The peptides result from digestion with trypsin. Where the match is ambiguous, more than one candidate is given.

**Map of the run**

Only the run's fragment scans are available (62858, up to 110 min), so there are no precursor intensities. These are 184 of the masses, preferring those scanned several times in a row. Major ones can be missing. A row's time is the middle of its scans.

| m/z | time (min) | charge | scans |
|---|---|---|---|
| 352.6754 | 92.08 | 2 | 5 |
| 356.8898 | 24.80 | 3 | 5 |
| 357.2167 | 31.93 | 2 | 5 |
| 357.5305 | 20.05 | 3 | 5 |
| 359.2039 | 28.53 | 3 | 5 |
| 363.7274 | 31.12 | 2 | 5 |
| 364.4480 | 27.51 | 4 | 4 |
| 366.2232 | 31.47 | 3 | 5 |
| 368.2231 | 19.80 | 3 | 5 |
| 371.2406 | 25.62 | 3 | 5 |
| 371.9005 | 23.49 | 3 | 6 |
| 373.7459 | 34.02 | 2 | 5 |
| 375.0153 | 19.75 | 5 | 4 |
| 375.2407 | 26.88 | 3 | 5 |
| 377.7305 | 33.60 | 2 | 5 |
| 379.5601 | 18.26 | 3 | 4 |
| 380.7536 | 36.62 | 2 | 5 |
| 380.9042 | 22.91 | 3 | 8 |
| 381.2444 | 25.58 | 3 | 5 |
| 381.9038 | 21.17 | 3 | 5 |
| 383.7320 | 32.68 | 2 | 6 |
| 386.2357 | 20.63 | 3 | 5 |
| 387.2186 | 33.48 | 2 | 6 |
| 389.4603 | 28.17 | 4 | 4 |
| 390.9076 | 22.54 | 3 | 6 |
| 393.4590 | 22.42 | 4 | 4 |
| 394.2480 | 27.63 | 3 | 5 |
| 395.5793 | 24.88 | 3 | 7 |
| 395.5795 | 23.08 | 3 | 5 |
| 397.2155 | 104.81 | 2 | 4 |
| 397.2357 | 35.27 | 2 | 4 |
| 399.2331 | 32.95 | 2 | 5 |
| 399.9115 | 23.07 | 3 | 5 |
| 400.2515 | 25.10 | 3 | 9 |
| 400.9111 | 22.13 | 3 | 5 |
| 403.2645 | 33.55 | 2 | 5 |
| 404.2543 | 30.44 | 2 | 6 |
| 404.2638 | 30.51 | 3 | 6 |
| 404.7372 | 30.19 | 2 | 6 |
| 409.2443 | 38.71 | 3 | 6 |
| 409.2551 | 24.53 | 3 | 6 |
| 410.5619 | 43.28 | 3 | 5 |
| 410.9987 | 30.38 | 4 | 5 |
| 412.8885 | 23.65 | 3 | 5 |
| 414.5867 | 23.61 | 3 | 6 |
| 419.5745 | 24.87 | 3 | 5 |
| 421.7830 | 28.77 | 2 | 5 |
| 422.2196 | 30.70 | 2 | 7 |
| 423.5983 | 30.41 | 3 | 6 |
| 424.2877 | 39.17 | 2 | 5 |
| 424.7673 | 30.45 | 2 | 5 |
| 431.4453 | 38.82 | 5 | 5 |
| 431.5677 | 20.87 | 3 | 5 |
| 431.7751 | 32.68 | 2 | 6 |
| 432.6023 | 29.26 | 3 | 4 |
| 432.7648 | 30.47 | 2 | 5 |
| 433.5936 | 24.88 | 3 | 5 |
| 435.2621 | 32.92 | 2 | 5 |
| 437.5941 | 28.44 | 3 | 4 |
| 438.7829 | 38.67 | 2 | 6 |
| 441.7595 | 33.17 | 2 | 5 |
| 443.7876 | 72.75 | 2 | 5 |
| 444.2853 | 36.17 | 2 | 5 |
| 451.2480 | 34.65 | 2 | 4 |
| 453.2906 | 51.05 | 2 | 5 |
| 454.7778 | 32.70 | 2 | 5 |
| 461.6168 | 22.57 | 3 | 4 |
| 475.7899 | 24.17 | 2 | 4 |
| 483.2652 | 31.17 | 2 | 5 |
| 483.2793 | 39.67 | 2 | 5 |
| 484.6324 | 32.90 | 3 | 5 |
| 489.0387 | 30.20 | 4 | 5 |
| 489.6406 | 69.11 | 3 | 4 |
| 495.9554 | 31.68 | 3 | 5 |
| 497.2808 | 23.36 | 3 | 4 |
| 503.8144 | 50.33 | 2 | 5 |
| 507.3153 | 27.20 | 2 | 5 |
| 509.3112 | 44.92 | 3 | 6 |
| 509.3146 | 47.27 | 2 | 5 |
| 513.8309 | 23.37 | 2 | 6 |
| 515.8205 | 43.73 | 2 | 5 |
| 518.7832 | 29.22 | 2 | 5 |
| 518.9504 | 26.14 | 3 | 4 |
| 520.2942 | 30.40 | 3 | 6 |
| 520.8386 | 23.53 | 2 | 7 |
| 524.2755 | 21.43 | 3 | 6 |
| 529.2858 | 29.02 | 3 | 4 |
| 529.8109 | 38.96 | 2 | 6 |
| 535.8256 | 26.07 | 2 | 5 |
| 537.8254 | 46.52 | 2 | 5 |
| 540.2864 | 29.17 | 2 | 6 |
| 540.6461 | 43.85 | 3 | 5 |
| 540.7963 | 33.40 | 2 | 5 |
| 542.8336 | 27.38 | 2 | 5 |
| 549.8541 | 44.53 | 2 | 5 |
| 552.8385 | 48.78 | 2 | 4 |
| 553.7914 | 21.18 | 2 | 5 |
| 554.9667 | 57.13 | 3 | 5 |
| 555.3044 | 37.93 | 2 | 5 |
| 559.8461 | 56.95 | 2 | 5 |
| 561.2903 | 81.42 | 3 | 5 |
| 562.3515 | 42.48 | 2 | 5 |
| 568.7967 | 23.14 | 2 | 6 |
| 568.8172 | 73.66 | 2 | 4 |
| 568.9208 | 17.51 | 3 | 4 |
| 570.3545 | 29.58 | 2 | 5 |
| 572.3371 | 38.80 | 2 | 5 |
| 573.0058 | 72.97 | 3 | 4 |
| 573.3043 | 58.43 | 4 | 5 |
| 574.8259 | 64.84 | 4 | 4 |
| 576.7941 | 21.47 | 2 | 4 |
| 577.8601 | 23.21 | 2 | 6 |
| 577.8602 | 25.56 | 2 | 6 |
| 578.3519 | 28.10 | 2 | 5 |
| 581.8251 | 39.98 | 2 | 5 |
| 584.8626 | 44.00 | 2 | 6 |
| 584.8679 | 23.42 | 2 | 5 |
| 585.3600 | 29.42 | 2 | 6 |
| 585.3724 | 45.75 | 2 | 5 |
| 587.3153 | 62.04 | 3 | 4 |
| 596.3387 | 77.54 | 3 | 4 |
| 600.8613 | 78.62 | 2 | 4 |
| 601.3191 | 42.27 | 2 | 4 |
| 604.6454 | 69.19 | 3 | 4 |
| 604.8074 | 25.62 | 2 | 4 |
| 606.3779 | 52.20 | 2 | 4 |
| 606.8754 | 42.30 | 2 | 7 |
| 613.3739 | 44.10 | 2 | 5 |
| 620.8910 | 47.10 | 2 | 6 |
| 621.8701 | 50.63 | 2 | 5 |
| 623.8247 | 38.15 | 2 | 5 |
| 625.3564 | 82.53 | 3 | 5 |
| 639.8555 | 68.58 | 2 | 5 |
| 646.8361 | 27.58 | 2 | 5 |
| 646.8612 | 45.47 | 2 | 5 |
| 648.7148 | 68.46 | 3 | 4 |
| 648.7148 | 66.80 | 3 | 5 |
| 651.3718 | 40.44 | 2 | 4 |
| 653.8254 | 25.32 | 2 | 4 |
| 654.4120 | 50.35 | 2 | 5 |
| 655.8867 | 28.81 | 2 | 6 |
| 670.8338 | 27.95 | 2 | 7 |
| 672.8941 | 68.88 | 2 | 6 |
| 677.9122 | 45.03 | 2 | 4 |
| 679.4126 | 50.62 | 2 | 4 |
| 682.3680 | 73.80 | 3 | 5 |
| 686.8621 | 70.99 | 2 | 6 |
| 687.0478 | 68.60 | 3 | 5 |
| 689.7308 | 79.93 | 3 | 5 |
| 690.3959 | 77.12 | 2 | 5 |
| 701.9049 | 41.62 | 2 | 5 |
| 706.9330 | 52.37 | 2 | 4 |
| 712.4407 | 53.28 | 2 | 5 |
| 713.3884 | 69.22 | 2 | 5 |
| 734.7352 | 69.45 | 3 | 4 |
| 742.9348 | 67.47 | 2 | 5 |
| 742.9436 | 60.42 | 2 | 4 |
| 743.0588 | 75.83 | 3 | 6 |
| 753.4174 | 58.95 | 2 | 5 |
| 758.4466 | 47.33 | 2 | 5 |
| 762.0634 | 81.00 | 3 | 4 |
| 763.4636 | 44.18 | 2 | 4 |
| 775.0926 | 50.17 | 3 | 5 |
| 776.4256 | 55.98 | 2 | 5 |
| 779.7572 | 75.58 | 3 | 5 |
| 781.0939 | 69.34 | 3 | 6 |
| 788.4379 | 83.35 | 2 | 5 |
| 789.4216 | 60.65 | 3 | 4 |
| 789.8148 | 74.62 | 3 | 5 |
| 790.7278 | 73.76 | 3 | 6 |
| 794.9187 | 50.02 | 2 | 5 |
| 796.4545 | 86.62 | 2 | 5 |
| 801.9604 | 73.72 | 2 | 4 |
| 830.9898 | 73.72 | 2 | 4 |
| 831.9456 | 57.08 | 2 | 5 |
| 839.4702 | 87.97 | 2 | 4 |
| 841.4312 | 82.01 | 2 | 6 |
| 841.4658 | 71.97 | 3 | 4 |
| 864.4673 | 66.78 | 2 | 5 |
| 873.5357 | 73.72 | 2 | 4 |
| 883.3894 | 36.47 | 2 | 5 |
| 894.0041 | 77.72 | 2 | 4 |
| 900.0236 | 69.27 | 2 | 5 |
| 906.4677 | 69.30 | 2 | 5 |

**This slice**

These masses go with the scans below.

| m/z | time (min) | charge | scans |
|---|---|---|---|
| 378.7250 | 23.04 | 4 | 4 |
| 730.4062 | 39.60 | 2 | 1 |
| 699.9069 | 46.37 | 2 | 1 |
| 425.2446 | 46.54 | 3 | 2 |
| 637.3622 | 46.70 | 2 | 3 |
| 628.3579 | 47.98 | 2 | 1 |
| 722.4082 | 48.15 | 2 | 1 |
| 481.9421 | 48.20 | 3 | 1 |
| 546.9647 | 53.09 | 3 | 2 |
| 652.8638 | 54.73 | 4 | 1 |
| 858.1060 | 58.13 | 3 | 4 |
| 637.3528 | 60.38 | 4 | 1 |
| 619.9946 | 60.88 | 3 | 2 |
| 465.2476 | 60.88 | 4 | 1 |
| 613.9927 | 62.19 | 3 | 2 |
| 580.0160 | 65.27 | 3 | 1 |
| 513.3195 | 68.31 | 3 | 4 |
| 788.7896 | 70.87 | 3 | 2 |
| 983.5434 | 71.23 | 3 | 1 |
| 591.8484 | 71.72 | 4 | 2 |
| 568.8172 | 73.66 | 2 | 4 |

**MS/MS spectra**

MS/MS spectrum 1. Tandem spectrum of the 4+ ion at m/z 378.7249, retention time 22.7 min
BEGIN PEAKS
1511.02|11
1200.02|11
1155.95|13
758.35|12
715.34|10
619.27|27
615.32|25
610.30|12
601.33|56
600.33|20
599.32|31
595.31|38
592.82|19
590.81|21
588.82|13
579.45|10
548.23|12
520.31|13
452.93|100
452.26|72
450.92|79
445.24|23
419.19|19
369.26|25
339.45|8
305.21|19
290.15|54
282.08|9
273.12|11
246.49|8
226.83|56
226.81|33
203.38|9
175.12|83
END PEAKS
Labelled peaks: 175.12 [y1]; 273.12 [y2-NH3]; 290.15 [y2]; 305.21 [whole tag]; 369.26 [b1(2+)]; 419.19 [y3]; 548.23 [y4]; 619.27 [y5]; 758.35 [y6-NH3]
Best match: [TMTpro]-K[TMTpro]RAEEDR
Conf.: confident
Alternatives: nothing close

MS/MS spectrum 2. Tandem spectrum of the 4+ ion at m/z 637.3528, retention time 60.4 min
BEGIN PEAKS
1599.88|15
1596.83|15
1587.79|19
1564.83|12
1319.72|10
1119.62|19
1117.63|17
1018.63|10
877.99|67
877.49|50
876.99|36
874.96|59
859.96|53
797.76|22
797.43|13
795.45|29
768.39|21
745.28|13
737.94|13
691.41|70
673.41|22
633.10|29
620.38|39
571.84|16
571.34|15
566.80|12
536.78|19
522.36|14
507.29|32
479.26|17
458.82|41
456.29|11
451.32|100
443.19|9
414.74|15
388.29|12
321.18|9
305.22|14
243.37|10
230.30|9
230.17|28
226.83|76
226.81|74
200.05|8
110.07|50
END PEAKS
Labelled peaks: 110.07 [imm H]; 305.22 [whole tag]; 414.74 [b5(2+)]; 458.82 [y5(2+)]; 479.26 [b6(2+)]; 507.29 [b2]; 536.78 [b7(2+)]; 620.38 [b3]; 633.10 [parent-NH3(4+)]; 673.41 [y10(2+)]; 691.41 [b4]; 737.94 [y11(2+)]; 795.45 [y12(2+)]; 859.96 [y13(2+)]
Best match: [TMTpro]-MALAHEDESGIGDK[TMTpro]PLVR
Conf.: probable
Alternatives: nothing close

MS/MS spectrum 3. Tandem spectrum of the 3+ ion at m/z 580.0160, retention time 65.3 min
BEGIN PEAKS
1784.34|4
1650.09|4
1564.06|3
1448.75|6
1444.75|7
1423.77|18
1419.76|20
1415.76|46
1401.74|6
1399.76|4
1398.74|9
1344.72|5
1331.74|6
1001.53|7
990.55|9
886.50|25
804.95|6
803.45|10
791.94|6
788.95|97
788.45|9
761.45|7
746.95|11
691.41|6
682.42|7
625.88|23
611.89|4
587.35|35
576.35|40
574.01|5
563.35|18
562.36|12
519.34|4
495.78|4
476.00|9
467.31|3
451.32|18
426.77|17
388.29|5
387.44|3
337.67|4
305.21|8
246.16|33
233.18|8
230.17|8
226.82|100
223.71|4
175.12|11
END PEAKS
Labelled peaks: 175.12 [y1]; 246.16 [y2]; 305.21 [whole tag]; 426.77 [b2(2+)]; 574.01 [parent-H2O(3+)]; 576.35 [b5(2+)]; 587.35 [y5]; 625.88 [b6(2+)]; 682.42 [b7(2+)]; 746.95 [b8(2+)]; 886.50 [y8]; 1001.53 [y9]
Best match: [TMTpro]-K[TMTpro]DLADVIEAR
Conf.: confident
Alternatives: nothing close

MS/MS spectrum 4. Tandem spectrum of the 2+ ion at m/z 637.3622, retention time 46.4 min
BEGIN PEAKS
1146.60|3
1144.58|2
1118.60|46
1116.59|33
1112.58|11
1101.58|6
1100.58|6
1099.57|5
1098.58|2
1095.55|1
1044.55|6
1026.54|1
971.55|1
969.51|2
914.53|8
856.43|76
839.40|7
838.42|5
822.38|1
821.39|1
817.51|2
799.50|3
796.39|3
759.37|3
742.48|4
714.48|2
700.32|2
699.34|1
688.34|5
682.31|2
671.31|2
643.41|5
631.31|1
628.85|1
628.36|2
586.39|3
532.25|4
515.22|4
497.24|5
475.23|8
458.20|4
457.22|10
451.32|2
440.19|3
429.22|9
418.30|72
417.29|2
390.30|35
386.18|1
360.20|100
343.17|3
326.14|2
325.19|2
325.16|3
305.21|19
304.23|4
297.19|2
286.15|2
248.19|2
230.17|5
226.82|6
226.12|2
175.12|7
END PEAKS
Labelled peaks: 175.12 [y1]; 226.12 [internal PAG]; 286.15 [y2-NH3]; 305.21 [whole tag]; 325.19 [internal PAGV]; 343.17 [y3-NH3]; 360.20 [y3]; 390.30 [a1]; 418.30 [b1]; 457.22 [y4-H2O]; 458.20 [y4-NH3]; 475.23 [y4]; 497.24 [internal PAGVGN[Deamidated]]; 515.22 [y5-NH3]; 532.25 [y5]; 586.39 [b3]; 628.36 [parent-H2O(2+)]; 628.85 [parent-NH3(2+)]; 631.31 [y6]; 643.41 [b4]; 671.31 [y7-NH3]; 688.34 [y7]; 714.48 [a5]; 742.48 [b5]; 759.37 [y8]; 799.50 [b6]; 839.40 [y9-NH3]; 856.43 [y9]; 914.53 [b7]; 971.55 [b8]
Best match: [TMTpro]-IPAGVGN[Deamidated]GQR
Conf.: confident
Alternatives: nothing close

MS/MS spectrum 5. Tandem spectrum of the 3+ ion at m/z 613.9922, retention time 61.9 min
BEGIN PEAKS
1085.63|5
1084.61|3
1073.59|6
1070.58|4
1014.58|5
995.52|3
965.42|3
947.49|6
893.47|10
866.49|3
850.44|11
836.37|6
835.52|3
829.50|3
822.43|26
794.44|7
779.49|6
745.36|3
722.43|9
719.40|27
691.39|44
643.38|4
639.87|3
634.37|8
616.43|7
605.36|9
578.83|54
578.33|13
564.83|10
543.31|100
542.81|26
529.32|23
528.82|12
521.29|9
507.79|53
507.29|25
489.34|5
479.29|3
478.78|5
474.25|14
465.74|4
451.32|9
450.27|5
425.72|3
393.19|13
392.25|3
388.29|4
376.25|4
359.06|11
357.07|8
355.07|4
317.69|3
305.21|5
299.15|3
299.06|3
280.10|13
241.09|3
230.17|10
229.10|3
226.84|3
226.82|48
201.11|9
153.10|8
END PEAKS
Labelled peaks: 305.21 [whole tag]; 392.25 [b1]; 425.72 [y5(2+)]; 451.32 [y1]; 465.74 [y6-NH3(2+)]; 474.25 [y6(2+)]; 521.29 [b2]; 605.36 [y3]; 634.37 [b3]; 691.39 [b4]; 719.40 [y4]; 794.44 [a5]; 822.43 [b5]; 850.44 [y5]; 893.47 [b6]; 947.49 [y6]
Best match: [TMTpro]-SELGMAPMND[Dehydrated]GK[TMTpro]
Conf.: probable
Alternatives: nothing close

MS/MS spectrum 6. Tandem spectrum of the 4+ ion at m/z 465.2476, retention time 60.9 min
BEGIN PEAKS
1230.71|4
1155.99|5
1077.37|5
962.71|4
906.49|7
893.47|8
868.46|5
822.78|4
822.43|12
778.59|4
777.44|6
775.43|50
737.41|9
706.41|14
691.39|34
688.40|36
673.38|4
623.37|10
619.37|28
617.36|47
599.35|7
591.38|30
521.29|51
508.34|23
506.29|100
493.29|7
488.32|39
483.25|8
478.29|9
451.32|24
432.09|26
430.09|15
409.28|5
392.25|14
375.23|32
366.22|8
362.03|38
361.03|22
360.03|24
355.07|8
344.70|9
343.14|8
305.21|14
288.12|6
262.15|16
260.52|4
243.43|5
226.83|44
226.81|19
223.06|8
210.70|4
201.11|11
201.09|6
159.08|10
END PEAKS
Relative to scan 5, the neutral mass is about 18.01 Da heavier. Shared peaks include scan 5's b1, b2, b4, b5, b6 and y1. Moved by the same mass, divided by the ion's charge: scan 5's y3 to 623.37, y4 to 737.41, y5 to 868.46, y6(2+) to 483.25.
Labelled peaks: 305.21 [whole tag]; 343.14 [internal PMN]; 392.25 [b1]; 451.32 [y1]; 483.25 [y6(2+)]; 493.29 [a2]; 508.34 [y2]; 521.29 [b2]; 623.37 [y3]; 673.38 [b4-H2O]; 691.39 [b4]; 737.41 [y4]; 822.43 [b5]; 868.46 [y5]; 893.47 [b6]
Best match: [TMTpro]-SELGMAPMNDGK[TMTpro]
Conf.: confident
Alternatives: nothing close
Further peaks fit a co-eluting peptide: [TMTpro]-GSGISAEILSR (3+), giving 262.15 [y2]; 375.23 [y3]; 488.32 [y4]; 506.29 [b3]; 617.36 [y5]; 619.37 [b4]; 688.40 [y6]; 706.41 [b5]; 775.43 [y7]; 777.44 [b6]; 906.49 [b7]

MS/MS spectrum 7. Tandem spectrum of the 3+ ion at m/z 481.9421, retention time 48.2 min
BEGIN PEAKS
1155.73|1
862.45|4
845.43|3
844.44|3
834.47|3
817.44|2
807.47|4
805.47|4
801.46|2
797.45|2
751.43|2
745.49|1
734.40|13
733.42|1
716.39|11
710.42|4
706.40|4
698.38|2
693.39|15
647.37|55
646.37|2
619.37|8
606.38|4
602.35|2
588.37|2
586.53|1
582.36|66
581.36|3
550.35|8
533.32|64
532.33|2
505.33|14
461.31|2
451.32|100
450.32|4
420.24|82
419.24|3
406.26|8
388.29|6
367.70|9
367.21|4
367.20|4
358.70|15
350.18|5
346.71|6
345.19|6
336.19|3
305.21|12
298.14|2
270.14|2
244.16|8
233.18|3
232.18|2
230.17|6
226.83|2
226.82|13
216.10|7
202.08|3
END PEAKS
Labelled peaks: 202.08 [internal NS]; 216.10 [internal SQ]; 305.21 [whole tag]; 420.24 [b1]; 451.32 [y1]; 505.33 [a2]; 533.32 [b2]; 582.36 [y2]; 619.37 [a3]; 647.37 [b3]; 693.39 [y3-NH3]; 706.40 [a4]; 710.42 [y3]; 716.39 [b4-H2O]; 734.40 [b4]; 797.45 [y4]; 834.47 [a5]; 844.44 [b5-H2O]; 845.43 [b5-NH3]; 862.45 [b5]
Best match: [TMTpro]-DLNSQMK[TMTpro]
Conf.: confident
Alternatives: nothing close

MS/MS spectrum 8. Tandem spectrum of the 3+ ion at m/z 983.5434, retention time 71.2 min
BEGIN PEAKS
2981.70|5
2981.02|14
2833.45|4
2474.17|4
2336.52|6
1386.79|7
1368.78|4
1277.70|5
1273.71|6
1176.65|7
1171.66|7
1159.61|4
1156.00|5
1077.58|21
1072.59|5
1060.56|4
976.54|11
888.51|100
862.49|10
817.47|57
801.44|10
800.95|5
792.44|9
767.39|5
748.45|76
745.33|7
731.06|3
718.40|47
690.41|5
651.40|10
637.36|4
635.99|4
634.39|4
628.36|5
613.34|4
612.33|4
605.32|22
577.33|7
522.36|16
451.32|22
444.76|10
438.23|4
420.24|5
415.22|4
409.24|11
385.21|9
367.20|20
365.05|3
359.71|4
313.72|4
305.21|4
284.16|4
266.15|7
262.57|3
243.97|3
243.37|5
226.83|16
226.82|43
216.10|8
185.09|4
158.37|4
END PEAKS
Labelled peaks: 185.09 [internal PS]; 216.10 [internal NT]; 266.15 [internal PSV-H2O]; 284.16 [internal PSV]; 305.21 [whole tag]; 385.21 [internal PSVT]; 420.24 [b1]; 451.32 [y1]; 522.36 [y2]; 605.32 [b3]; 612.33 [internal PSVTLN]; 651.40 [y3]; 690.41 [a4]; 718.40 [b4]; 748.45 [y4]; 817.47 [b5]; 862.49 [y5]; 888.51 [b6]; 976.54 [y6]; 1060.56 [y7-NH3]; 1072.59 [b8]; 1077.58 [y7]; 1159.61 [y8-NH3]; 1171.66 [b9]; 1176.65 [y8]; 1277.70 [y9]
Best match: [TMTpro]-DNAIVAPSVTLNTATVTNNPEAK[TMTpro]
Conf.: confident
Alternatives: nothing close

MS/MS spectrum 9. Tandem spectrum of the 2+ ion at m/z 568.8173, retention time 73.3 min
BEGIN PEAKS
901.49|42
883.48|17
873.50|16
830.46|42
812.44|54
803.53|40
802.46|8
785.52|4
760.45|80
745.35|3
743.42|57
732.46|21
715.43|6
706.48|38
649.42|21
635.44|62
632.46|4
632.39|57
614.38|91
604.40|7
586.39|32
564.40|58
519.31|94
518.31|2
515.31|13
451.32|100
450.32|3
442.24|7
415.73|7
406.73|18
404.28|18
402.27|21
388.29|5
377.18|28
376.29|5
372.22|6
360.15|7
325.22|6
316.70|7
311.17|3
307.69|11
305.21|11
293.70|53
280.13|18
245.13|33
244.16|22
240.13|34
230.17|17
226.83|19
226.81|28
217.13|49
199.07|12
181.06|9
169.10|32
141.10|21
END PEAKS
Labelled peaks: 280.13 [y2]; 305.21 [whole tag]; 360.15 [y3-NH3]; 376.29 [a1]; 377.18 [y3]; 404.28 [b1]; 519.31 [b2]; 604.40 [a3]; 614.38 [b3-H2O]; 632.39 [b3]; 732.46 [a4]; 743.42 [b4-NH3]; 760.45 [b4]
Best match: [TMTpro]-VDLQPFN
Conf.: probable
Alternatives: nothing close

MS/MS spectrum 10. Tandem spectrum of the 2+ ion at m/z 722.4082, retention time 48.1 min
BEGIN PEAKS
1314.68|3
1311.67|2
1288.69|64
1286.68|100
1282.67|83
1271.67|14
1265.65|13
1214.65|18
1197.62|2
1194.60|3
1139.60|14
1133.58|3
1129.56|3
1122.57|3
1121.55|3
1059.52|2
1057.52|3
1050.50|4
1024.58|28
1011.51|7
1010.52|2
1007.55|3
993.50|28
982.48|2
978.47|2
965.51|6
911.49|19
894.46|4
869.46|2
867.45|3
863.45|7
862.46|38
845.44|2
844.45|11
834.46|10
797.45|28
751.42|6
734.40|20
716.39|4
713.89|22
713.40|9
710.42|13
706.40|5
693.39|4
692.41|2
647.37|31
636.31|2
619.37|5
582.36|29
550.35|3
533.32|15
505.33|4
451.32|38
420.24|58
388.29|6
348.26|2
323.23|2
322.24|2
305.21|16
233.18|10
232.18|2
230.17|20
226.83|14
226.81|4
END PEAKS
Same neutral mass as scan 7, in a different charge state and at about the same time. The peaks in common include that scan's b2, b3, b4, b5, y1, y2, y3 and y4.
Labelled peaks: 305.21 [whole tag]; 420.24 [b1]; 451.32 [y1]; 505.33 [a2]; 533.32 [b2]; 582.36 [y2]; 619.37 [a3]; 647.37 [b3]; 692.41 [y3-H2O]; 693.39 [y3-NH3]; 706.40 [a4]; 710.42 [y3]; 713.40 [parent-H2O(2+)]; 713.89 [parent-NH3(2+)]; 716.39 [b4-H2O]; 734.40 [b4]; 797.45 [y4]; 834.46 [a5]; 844.45 [b5-H2O]; 845.44 [b5-NH3]; 862.46 [b5]; 894.46 [y5-NH3]; 911.49 [y5]; 965.51 [a6]; 993.50 [b6]; 1007.55 [y6-NH3]; 1024.58 [y6]
Best match: [TMTpro]-DLNSQMK[TMTpro]
Conf.: confident
Alternatives: nothing close

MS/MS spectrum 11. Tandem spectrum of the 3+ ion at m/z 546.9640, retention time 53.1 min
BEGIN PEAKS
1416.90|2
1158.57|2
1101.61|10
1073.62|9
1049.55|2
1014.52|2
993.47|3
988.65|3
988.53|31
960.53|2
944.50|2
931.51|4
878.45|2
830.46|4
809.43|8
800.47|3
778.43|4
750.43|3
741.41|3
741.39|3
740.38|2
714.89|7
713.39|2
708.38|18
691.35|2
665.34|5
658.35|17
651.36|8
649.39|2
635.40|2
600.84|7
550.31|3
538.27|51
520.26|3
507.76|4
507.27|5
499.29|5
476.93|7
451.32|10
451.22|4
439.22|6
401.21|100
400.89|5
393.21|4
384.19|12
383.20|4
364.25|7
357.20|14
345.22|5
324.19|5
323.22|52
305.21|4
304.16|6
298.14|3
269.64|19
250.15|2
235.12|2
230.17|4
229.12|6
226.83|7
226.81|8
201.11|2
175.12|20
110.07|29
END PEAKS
Labelled peaks: 110.07 [imm H]; 175.12 [y1]; 201.11 [y3(2+)]; 229.12 [internal LD]; 235.12 [internal HP]; 269.64 [y4(2+)]; 304.16 [y2]; 305.21 [whole tag]; 383.20 [y3-H2O]; 384.19 [y3-NH3]; 401.21 [y3]; 520.26 [y4-H2O]; 538.27 [y4]; 651.36 [y5]; 691.35 [y6-NH3]; 708.38 [y6]; 809.43 [y7]; 830.46 [b5]; 878.45 [y8-H2O]; 931.51 [b6]; 960.53 [a7]; 988.53 [b7]; 993.47 [y9-H2O]; 1073.62 [a8]; 1101.61 [b8]
Best match: [TMTpro]-Q[Ammonia-loss]VLDSTGIHPER
Conf.: likely
Alternatives: nothing close

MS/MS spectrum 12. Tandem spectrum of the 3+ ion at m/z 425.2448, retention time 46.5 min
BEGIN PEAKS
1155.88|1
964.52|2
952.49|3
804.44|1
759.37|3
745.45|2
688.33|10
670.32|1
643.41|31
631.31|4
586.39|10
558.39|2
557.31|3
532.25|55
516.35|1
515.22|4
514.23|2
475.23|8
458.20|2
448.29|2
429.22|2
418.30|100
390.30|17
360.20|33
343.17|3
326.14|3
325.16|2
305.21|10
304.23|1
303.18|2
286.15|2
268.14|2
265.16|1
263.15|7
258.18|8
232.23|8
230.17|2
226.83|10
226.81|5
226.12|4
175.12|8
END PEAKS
The same neutral mass as scan 4, at another charge and at about the same time. The peaks in common include that scan's b4, y1, y3, y4, y5, y6, y7 and y8.
Labelled peaks: 175.12 [y1]; 226.12 [internal PAG]; 286.15 [y2-NH3]; 303.18 [y2]; 305.21 [whole tag]; 343.17 [y3-NH3]; 360.20 [y3]; 390.30 [a1]; 418.30 [b1]; 458.20 [y4-NH3]; 475.23 [y4]; 515.22 [y5-NH3]; 532.25 [y5]; 558.39 [a3]; 586.39 [b3]; 631.31 [y6]; 643.41 [b4]; 688.33 [y7]; 759.37 [y8]
Best match: [TMTpro]-IPAGVGN[Deamidated]GQR
Conf.: confident
Alternatives: nothing close

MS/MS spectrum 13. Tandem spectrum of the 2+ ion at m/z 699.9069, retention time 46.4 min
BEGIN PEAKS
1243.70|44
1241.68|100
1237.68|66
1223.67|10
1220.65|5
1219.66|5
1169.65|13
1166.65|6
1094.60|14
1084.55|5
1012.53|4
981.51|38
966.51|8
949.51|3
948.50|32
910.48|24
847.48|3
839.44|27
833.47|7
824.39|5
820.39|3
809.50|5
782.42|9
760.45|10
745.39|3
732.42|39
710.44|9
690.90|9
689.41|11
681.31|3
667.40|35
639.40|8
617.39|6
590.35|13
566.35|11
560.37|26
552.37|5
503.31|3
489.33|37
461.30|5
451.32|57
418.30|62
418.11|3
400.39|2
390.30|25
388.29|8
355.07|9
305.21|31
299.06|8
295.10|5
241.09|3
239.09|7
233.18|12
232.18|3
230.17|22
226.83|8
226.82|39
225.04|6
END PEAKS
Labelled peaks: 305.21 [whole tag]; 390.30 [a1]; 418.30 [b1]; 451.32 [y1]; 489.33 [b2]; 560.37 [b3]; 566.35 [y2]; 617.39 [b4]; 667.40 [y3]; 690.90 [parent-H2O(2+)]; 732.42 [b5]; 782.42 [y4]; 833.47 [b6]; 839.44 [y5]; 910.48 [y6]; 948.50 [b7]; 981.51 [y7]
Best match: [TMTpro]-LAAGDTDK[TMTpro]
Conf.: confident
Alternatives: nothing close

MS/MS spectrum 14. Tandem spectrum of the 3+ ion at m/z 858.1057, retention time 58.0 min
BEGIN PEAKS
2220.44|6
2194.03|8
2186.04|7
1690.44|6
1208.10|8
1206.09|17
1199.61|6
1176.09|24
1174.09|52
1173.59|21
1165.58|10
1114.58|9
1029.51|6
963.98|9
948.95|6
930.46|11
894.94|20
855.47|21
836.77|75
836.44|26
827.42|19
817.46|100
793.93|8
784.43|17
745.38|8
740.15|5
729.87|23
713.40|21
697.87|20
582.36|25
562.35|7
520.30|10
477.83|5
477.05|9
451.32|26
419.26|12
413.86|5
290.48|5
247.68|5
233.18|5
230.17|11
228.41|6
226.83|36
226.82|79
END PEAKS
Labelled peaks: 419.26 [b1]; 451.32 [y1]; 520.30 [a2]; 582.36 [y2]; 713.40 [y3]; 729.87 [b7(2+)]; 784.43 [y4]; 836.77 [parent-CH4SO(3+)]; 855.47 [y5]; 894.94 [b10(2+)]; 930.46 [b11(2+)]; 1114.58 [y7]
Best match: [TMTpro]-NEM[Oxidation]SK[TMTpro]EDMQAAMMK[TMTpro]
Conf.: confident
Alternatives: nothing close

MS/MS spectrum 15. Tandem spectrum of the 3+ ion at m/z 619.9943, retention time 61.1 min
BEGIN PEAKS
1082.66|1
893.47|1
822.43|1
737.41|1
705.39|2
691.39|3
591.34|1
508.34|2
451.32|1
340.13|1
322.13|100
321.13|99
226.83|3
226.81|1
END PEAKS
Same neutral mass as scan 6, at another charge and at about the same time. Recurring here: that scan's b4, b5, b6, y1, y2 and y4.
Labelled peaks: 451.32 [y1]; 508.34 [y2]; 691.39 [b4]; 737.41 [y4]; 822.43 [b5]; 893.47 [b6]
Best match: [TMTpro]-SELGMAPMNDGK[TMTpro]
Conf.: probable
Alternatives: nothing close

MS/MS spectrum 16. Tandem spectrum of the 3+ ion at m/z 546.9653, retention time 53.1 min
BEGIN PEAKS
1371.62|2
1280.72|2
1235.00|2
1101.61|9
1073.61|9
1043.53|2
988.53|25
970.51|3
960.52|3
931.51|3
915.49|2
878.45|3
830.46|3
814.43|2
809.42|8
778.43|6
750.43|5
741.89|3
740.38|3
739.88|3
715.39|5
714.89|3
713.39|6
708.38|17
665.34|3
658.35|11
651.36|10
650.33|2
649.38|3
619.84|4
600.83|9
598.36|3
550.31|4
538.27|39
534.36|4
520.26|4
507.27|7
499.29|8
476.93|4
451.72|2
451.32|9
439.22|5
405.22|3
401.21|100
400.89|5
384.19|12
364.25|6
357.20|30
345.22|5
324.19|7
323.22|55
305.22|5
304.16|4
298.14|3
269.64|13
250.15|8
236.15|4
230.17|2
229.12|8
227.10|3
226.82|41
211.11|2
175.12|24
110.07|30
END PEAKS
Labelled peaks: 110.07 [imm H]; 175.12 [y1]; 227.10 [internal PE]; 229.12 [internal LD]; 269.64 [y4(2+)]; 304.16 [y2]; 305.22 [whole tag]; 384.19 [y3-NH3]; 401.21 [y3]; 405.22 [y7(2+)]; 520.26 [y4-H2O]; 538.27 [y4]; 619.84 [b9(2+)]; 651.36 [y5]; 708.38 [y6]; 809.42 [y7]; 830.46 [b5]; 878.45 [y8-H2O]; 931.51 [b6]; 960.52 [a7]; 970.51 [b7-H2O]; 988.53 [b7]; 1073.61 [a8]; 1101.61 [b8]
Best match: [TMTpro]-Q[Ammonia-loss]VLDSTGIHPER
Conf.: likely
Alternatives: nothing close

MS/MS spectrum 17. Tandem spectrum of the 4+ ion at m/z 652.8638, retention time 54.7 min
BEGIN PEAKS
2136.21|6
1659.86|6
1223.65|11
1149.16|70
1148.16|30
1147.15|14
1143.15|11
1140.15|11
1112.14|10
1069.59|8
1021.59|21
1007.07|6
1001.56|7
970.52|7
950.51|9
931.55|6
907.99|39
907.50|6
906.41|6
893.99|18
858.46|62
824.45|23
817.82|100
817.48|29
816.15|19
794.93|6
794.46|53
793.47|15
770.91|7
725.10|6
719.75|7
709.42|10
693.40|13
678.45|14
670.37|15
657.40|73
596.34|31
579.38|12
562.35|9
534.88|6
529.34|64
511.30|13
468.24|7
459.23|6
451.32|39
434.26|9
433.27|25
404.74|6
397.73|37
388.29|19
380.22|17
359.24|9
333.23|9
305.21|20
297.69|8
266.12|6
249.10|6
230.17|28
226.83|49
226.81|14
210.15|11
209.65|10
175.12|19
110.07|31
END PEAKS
Labelled peaks: 110.07 [imm H]; 175.12 [y1]; 266.12 [internal HQ]; 305.21 [whole tag]; 359.24 [y3]; 397.73 [y7(2+)]; 433.27 [b1]; 511.30 [y10(2+)]; 529.34 [y5]; 562.35 [internal EK[TMTpro]]; 596.34 [b2]; 657.40 [y6]; 693.40 [b6(2+)]; 709.42 [b3]; 794.46 [y7]; 824.45 [b4]; 858.46 [b10(2+)]; 907.99 [b11(2+)]; 950.51 [y15(2+)]; 1021.59 [y10]; 1223.65 [y12]
Best match: [TMTpro]-QYLDEK[TMTpro]SDGAVHQGIIAR
Conf.: confident
Alternatives: nothing close

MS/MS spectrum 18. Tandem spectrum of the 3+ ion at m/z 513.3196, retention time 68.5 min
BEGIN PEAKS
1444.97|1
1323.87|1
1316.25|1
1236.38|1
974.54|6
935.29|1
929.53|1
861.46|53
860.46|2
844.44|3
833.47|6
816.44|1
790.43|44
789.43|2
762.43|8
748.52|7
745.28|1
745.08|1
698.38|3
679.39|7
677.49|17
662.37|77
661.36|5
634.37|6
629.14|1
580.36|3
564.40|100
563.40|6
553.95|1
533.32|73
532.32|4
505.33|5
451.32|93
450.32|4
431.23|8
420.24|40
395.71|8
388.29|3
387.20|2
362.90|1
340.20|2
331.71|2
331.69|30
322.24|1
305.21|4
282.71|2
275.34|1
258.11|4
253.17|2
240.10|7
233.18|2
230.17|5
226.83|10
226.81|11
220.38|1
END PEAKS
Labelled peaks: 240.10 [internal EQ-H2O]; 258.11 [internal EQ]; 282.71 [y2(2+)]; 305.21 [whole tag]; 420.24 [b1]; 451.32 [y1]; 505.33 [a2]; 533.32 [b2]; 564.40 [y2]; 634.37 [a3]; 662.37 [b3]; 677.49 [y3]; 748.52 [y4]; 762.43 [a4]; 790.43 [b4]; 833.47 [a5]; 844.44 [b5-NH3]; 861.46 [b5]; 974.54 [b6]
Best match: [TMTpro]-DIEQAIIK[TMTpro]
Conf.: confident
Alternatives: nothing close

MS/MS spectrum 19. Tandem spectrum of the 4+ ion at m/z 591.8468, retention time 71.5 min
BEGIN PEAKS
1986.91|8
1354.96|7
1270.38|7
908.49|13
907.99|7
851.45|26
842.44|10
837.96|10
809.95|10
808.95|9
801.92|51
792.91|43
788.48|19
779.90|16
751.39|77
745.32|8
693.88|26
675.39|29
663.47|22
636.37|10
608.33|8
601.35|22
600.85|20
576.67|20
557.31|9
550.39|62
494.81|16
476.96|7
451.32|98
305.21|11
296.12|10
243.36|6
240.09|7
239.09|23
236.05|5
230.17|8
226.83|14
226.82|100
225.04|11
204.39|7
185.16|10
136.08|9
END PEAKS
Labelled peaks: 305.21 [whole tag]; 451.32 [y1]; 494.81 [b6(2+)]; 550.39 [y2]; 600.85 [b8(2+)]; 601.35 [b8(2+) isotope]; 636.37 [b9(2+)]; 663.47 [y3]; 693.88 [b10(2+)]; 751.39 [b11(2+)]; 792.91 [b12-H2O(2+)]; 801.92 [b12(2+)]; 842.44 [b13-H2O(2+)]; 851.45 [b13(2+)]; 907.99 [b14(2+)]; 908.49 [b14(2+) isotope]
Best match: [TMTpro]-VVDRLTPDADDTVLVK[TMTpro]
Conf.: confident
Alternatives: nothing close

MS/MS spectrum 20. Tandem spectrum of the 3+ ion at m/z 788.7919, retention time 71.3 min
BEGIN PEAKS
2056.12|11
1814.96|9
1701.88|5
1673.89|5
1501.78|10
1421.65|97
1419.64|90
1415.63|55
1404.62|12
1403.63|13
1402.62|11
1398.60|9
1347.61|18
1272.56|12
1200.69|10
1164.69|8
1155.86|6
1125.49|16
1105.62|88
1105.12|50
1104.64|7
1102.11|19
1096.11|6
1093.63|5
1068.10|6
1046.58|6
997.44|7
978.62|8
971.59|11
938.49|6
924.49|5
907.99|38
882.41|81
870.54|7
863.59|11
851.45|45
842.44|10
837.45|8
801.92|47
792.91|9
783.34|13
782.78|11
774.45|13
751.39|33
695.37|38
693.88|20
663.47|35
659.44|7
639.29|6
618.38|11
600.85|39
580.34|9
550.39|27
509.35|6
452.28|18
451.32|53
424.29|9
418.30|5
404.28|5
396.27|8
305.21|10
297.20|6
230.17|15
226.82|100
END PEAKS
The same neutral mass as scan 19, at another charge and at about the same time. The peaks in common include scan 19's b10(2+), b11(2+), b12(2+), b13(2+), b14(2+), y1, y2 and y3.
Labelled peaks: 305.21 [whole tag]; 404.28 [b1]; 451.32 [y1]; 550.39 [y2]; 600.85 [b8(2+)]; 618.38 [b3]; 663.47 [y3]; 693.88 [b10(2+)]; 751.39 [b11(2+)]; 782.78 [parent-H2O(3+)]; 792.91 [b12-H2O(2+)]; 801.92 [b12(2+)]; 842.44 [b13-H2O(2+)]; 851.45 [b13(2+)]; 863.59 [y5]; 870.54 [b5-NH3]; 907.99 [b14(2+)]; 971.59 [b6-NH3]; 978.62 [y6]; 1164.69 [y8]; 1200.69 [b8]; 1501.78 [b11]; 1673.89 [a13]; 1701.88 [b13]; 1814.96 [b14]
Best match: [TMTpro]-VVDRLTPDADDTVLVK[TMTpro]
Conf.: confident
Alternatives: nothing close

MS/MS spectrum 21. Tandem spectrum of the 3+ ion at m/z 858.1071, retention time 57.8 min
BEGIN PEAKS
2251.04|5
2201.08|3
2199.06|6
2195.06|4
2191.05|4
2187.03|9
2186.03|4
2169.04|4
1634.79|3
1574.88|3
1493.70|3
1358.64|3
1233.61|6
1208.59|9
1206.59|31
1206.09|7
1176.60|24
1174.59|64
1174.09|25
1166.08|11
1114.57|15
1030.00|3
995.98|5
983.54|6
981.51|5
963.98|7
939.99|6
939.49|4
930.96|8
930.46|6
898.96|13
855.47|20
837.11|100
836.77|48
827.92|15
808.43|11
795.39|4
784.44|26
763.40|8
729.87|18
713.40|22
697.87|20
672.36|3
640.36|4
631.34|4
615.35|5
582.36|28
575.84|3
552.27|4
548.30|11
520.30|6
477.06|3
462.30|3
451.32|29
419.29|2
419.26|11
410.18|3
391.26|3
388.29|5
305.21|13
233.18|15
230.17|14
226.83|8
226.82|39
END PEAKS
The same precursor as scan 14 and at about the same time. Shared peaks include that scan's b7(2+), b11(2+), y1, y2, y3, y4, y5 and y7.
Labelled peaks: 305.21 [whole tag]; 391.26 [a1]; 419.26 [b1]; 451.32 [y1]; 520.30 [a2]; 548.30 [b2]; 582.36 [y2]; 631.34 [b3-CH4SO]; 672.36 [b6(2+)]; 713.40 [y3]; 729.87 [b7(2+)]; 784.44 [y4]; 795.39 [b8(2+)]; 836.77 [parent-CH4SO(3+)]; 837.11 [parent-CH4SO(3+) isotope]; 855.47 [y5]; 930.46 [b11(2+)]; 930.96 [b11(2+) isotope]; 939.49 [y11(2+)]; 939.99 [y11(2+) isotope]; 983.54 [y6]; 995.98 [b12(2+)]; 1114.57 [y7]; 1358.64 [y9]
Best match: [TMTpro]-NEM[Oxidation]SK[TMTpro]EDMQAAMMK[TMTpro]
Conf.: confident
Alternatives: nothing close

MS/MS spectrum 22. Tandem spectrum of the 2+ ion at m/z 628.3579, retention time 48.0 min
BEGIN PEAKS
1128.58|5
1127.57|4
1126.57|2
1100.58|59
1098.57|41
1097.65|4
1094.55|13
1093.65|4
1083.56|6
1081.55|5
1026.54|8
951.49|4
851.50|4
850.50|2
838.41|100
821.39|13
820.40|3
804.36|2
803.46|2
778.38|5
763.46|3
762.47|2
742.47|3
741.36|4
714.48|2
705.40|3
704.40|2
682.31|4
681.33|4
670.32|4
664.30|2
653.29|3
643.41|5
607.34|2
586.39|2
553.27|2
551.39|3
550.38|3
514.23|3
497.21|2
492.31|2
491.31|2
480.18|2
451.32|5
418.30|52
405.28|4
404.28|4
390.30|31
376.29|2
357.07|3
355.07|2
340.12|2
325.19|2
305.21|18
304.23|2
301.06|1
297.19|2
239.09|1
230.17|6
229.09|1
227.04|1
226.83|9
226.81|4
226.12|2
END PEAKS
Labelled peaks: 226.12 [internal PAG]; 305.21 [whole tag]; 325.19 [internal PAGV]; 340.12 [internal GN[Ammonia-loss]GQ]; 390.30 [a1]; 418.30 [b1]; 497.21 [y5-NH3]; 514.23 [y5]; 586.39 [b3]; 643.41 [b4]; 653.29 [y7-NH3]; 670.32 [y7]; 714.48 [a5]; 741.36 [y8]; 742.47 [b5]; 821.39 [y9-NH3]; 838.41 [y9]
Best match: [TMTpro]-IPAGVGN[Ammonia-loss]GQR
Conf.: unlikely
Alternatives: [TMTpro]-IPAGVGNGQ[Ammonia-loss]R, unlikely
The site of the modification is ambiguous.

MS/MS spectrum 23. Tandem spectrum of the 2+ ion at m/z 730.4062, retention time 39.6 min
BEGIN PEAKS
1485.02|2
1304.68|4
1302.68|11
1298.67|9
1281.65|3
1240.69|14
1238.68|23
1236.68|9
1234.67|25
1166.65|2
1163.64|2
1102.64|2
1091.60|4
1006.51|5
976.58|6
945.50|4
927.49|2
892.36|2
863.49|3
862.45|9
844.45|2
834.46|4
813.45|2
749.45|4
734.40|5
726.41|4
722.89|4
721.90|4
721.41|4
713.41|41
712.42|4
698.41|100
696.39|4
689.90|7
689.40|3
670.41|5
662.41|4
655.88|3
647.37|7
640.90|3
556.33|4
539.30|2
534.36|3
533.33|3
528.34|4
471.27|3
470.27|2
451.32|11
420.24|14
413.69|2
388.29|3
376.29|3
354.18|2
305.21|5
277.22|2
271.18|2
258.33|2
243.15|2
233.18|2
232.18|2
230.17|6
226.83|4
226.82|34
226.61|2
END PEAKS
Against scan 7, this peptide measures about 15.99 Da heavier. Recurring here: that scan's b1, b2, b3, b4, b5 and y1. Shifted by that mass: that scan's y3 to 726.41, y4 to 813.45.
Labelled peaks: 305.21 [whole tag]; 420.24 [b1]; 451.32 [y1]; 533.33 [b2]; 534.36 [y2-CH4SO]; 647.37 [b3]; 698.41 [parent-CH4SO(2+)]; 721.41 [parent-H2O(2+)]; 721.90 [parent-NH3(2+)]; 726.41 [y3]; 734.40 [b4]; 749.45 [y4-CH4SO]; 813.45 [y4]; 834.46 [a5]; 844.45 [b5-H2O]; 862.45 [b5]; 863.49 [y5-CH4SO]; 927.49 [y5]; 945.50 [b6-CH4SO]; 976.58 [y6-CH4SO]
Best match: [TMTpro]-DLNSQM[Oxidation]K[TMTpro]
Conf.: probable
Alternatives: nothing close

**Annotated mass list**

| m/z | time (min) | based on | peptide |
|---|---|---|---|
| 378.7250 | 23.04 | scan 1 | [TMTpro]-K[TMTpro]RAEEDR |
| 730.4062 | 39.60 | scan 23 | [TMTpro]-DLNSQM[Oxidation]K[TMTpro] |
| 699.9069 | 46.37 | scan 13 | [TMTpro]-LAAGDTDK[TMTpro] |
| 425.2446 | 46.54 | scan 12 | [TMTpro]-IPAGVGN[Deamidated]GQR |
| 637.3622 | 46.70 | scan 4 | [TMTpro]-IPAGVGN[Deamidated]GQR |
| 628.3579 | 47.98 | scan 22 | [TMTpro]-IPAGVGN[Ammonia-loss]GQR (only a guess) |
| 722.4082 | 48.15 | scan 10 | [TMTpro]-DLNSQMK[TMTpro] |
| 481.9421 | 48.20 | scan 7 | [TMTpro]-DLNSQMK[TMTpro] |
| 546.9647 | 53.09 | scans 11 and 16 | [TMTpro]-Q[Ammonia-loss]VLDSTGIHPER (uncertain) |
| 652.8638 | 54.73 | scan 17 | [TMTpro]-QYLDEK[TMTpro]SDGAVHQGIIAR |
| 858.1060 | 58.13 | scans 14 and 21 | [TMTpro]-NEM[Oxidation]SK[TMTpro]EDMQAAMMK[TMTpro] |
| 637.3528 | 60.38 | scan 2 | [TMTpro]-MALAHEDESGIGDK[TMTpro]PLVR |
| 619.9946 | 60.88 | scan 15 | [TMTpro]-SELGMAPMNDGK[TMTpro] |
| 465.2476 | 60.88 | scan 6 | [TMTpro]-SELGMAPMNDGK[TMTpro] |
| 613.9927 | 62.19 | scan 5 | [TMTpro]-SELGMAPMND[Dehydrated]GK[TMTpro] |
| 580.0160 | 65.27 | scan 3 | [TMTpro]-K[TMTpro]DLADVIEAR |
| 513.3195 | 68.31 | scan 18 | [TMTpro]-DIEQAIIK[TMTpro] |
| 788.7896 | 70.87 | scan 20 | [TMTpro]-VVDRLTPDADDTVLVK[TMTpro] |
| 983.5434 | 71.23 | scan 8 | [TMTpro]-DNAIVAPSVTLNTATVTNNPEAK[TMTpro] |
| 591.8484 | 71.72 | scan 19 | [TMTpro]-VVDRLTPDADDTVLVK[TMTpro] |
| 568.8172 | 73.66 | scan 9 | [TMTpro]-VDLQPFN |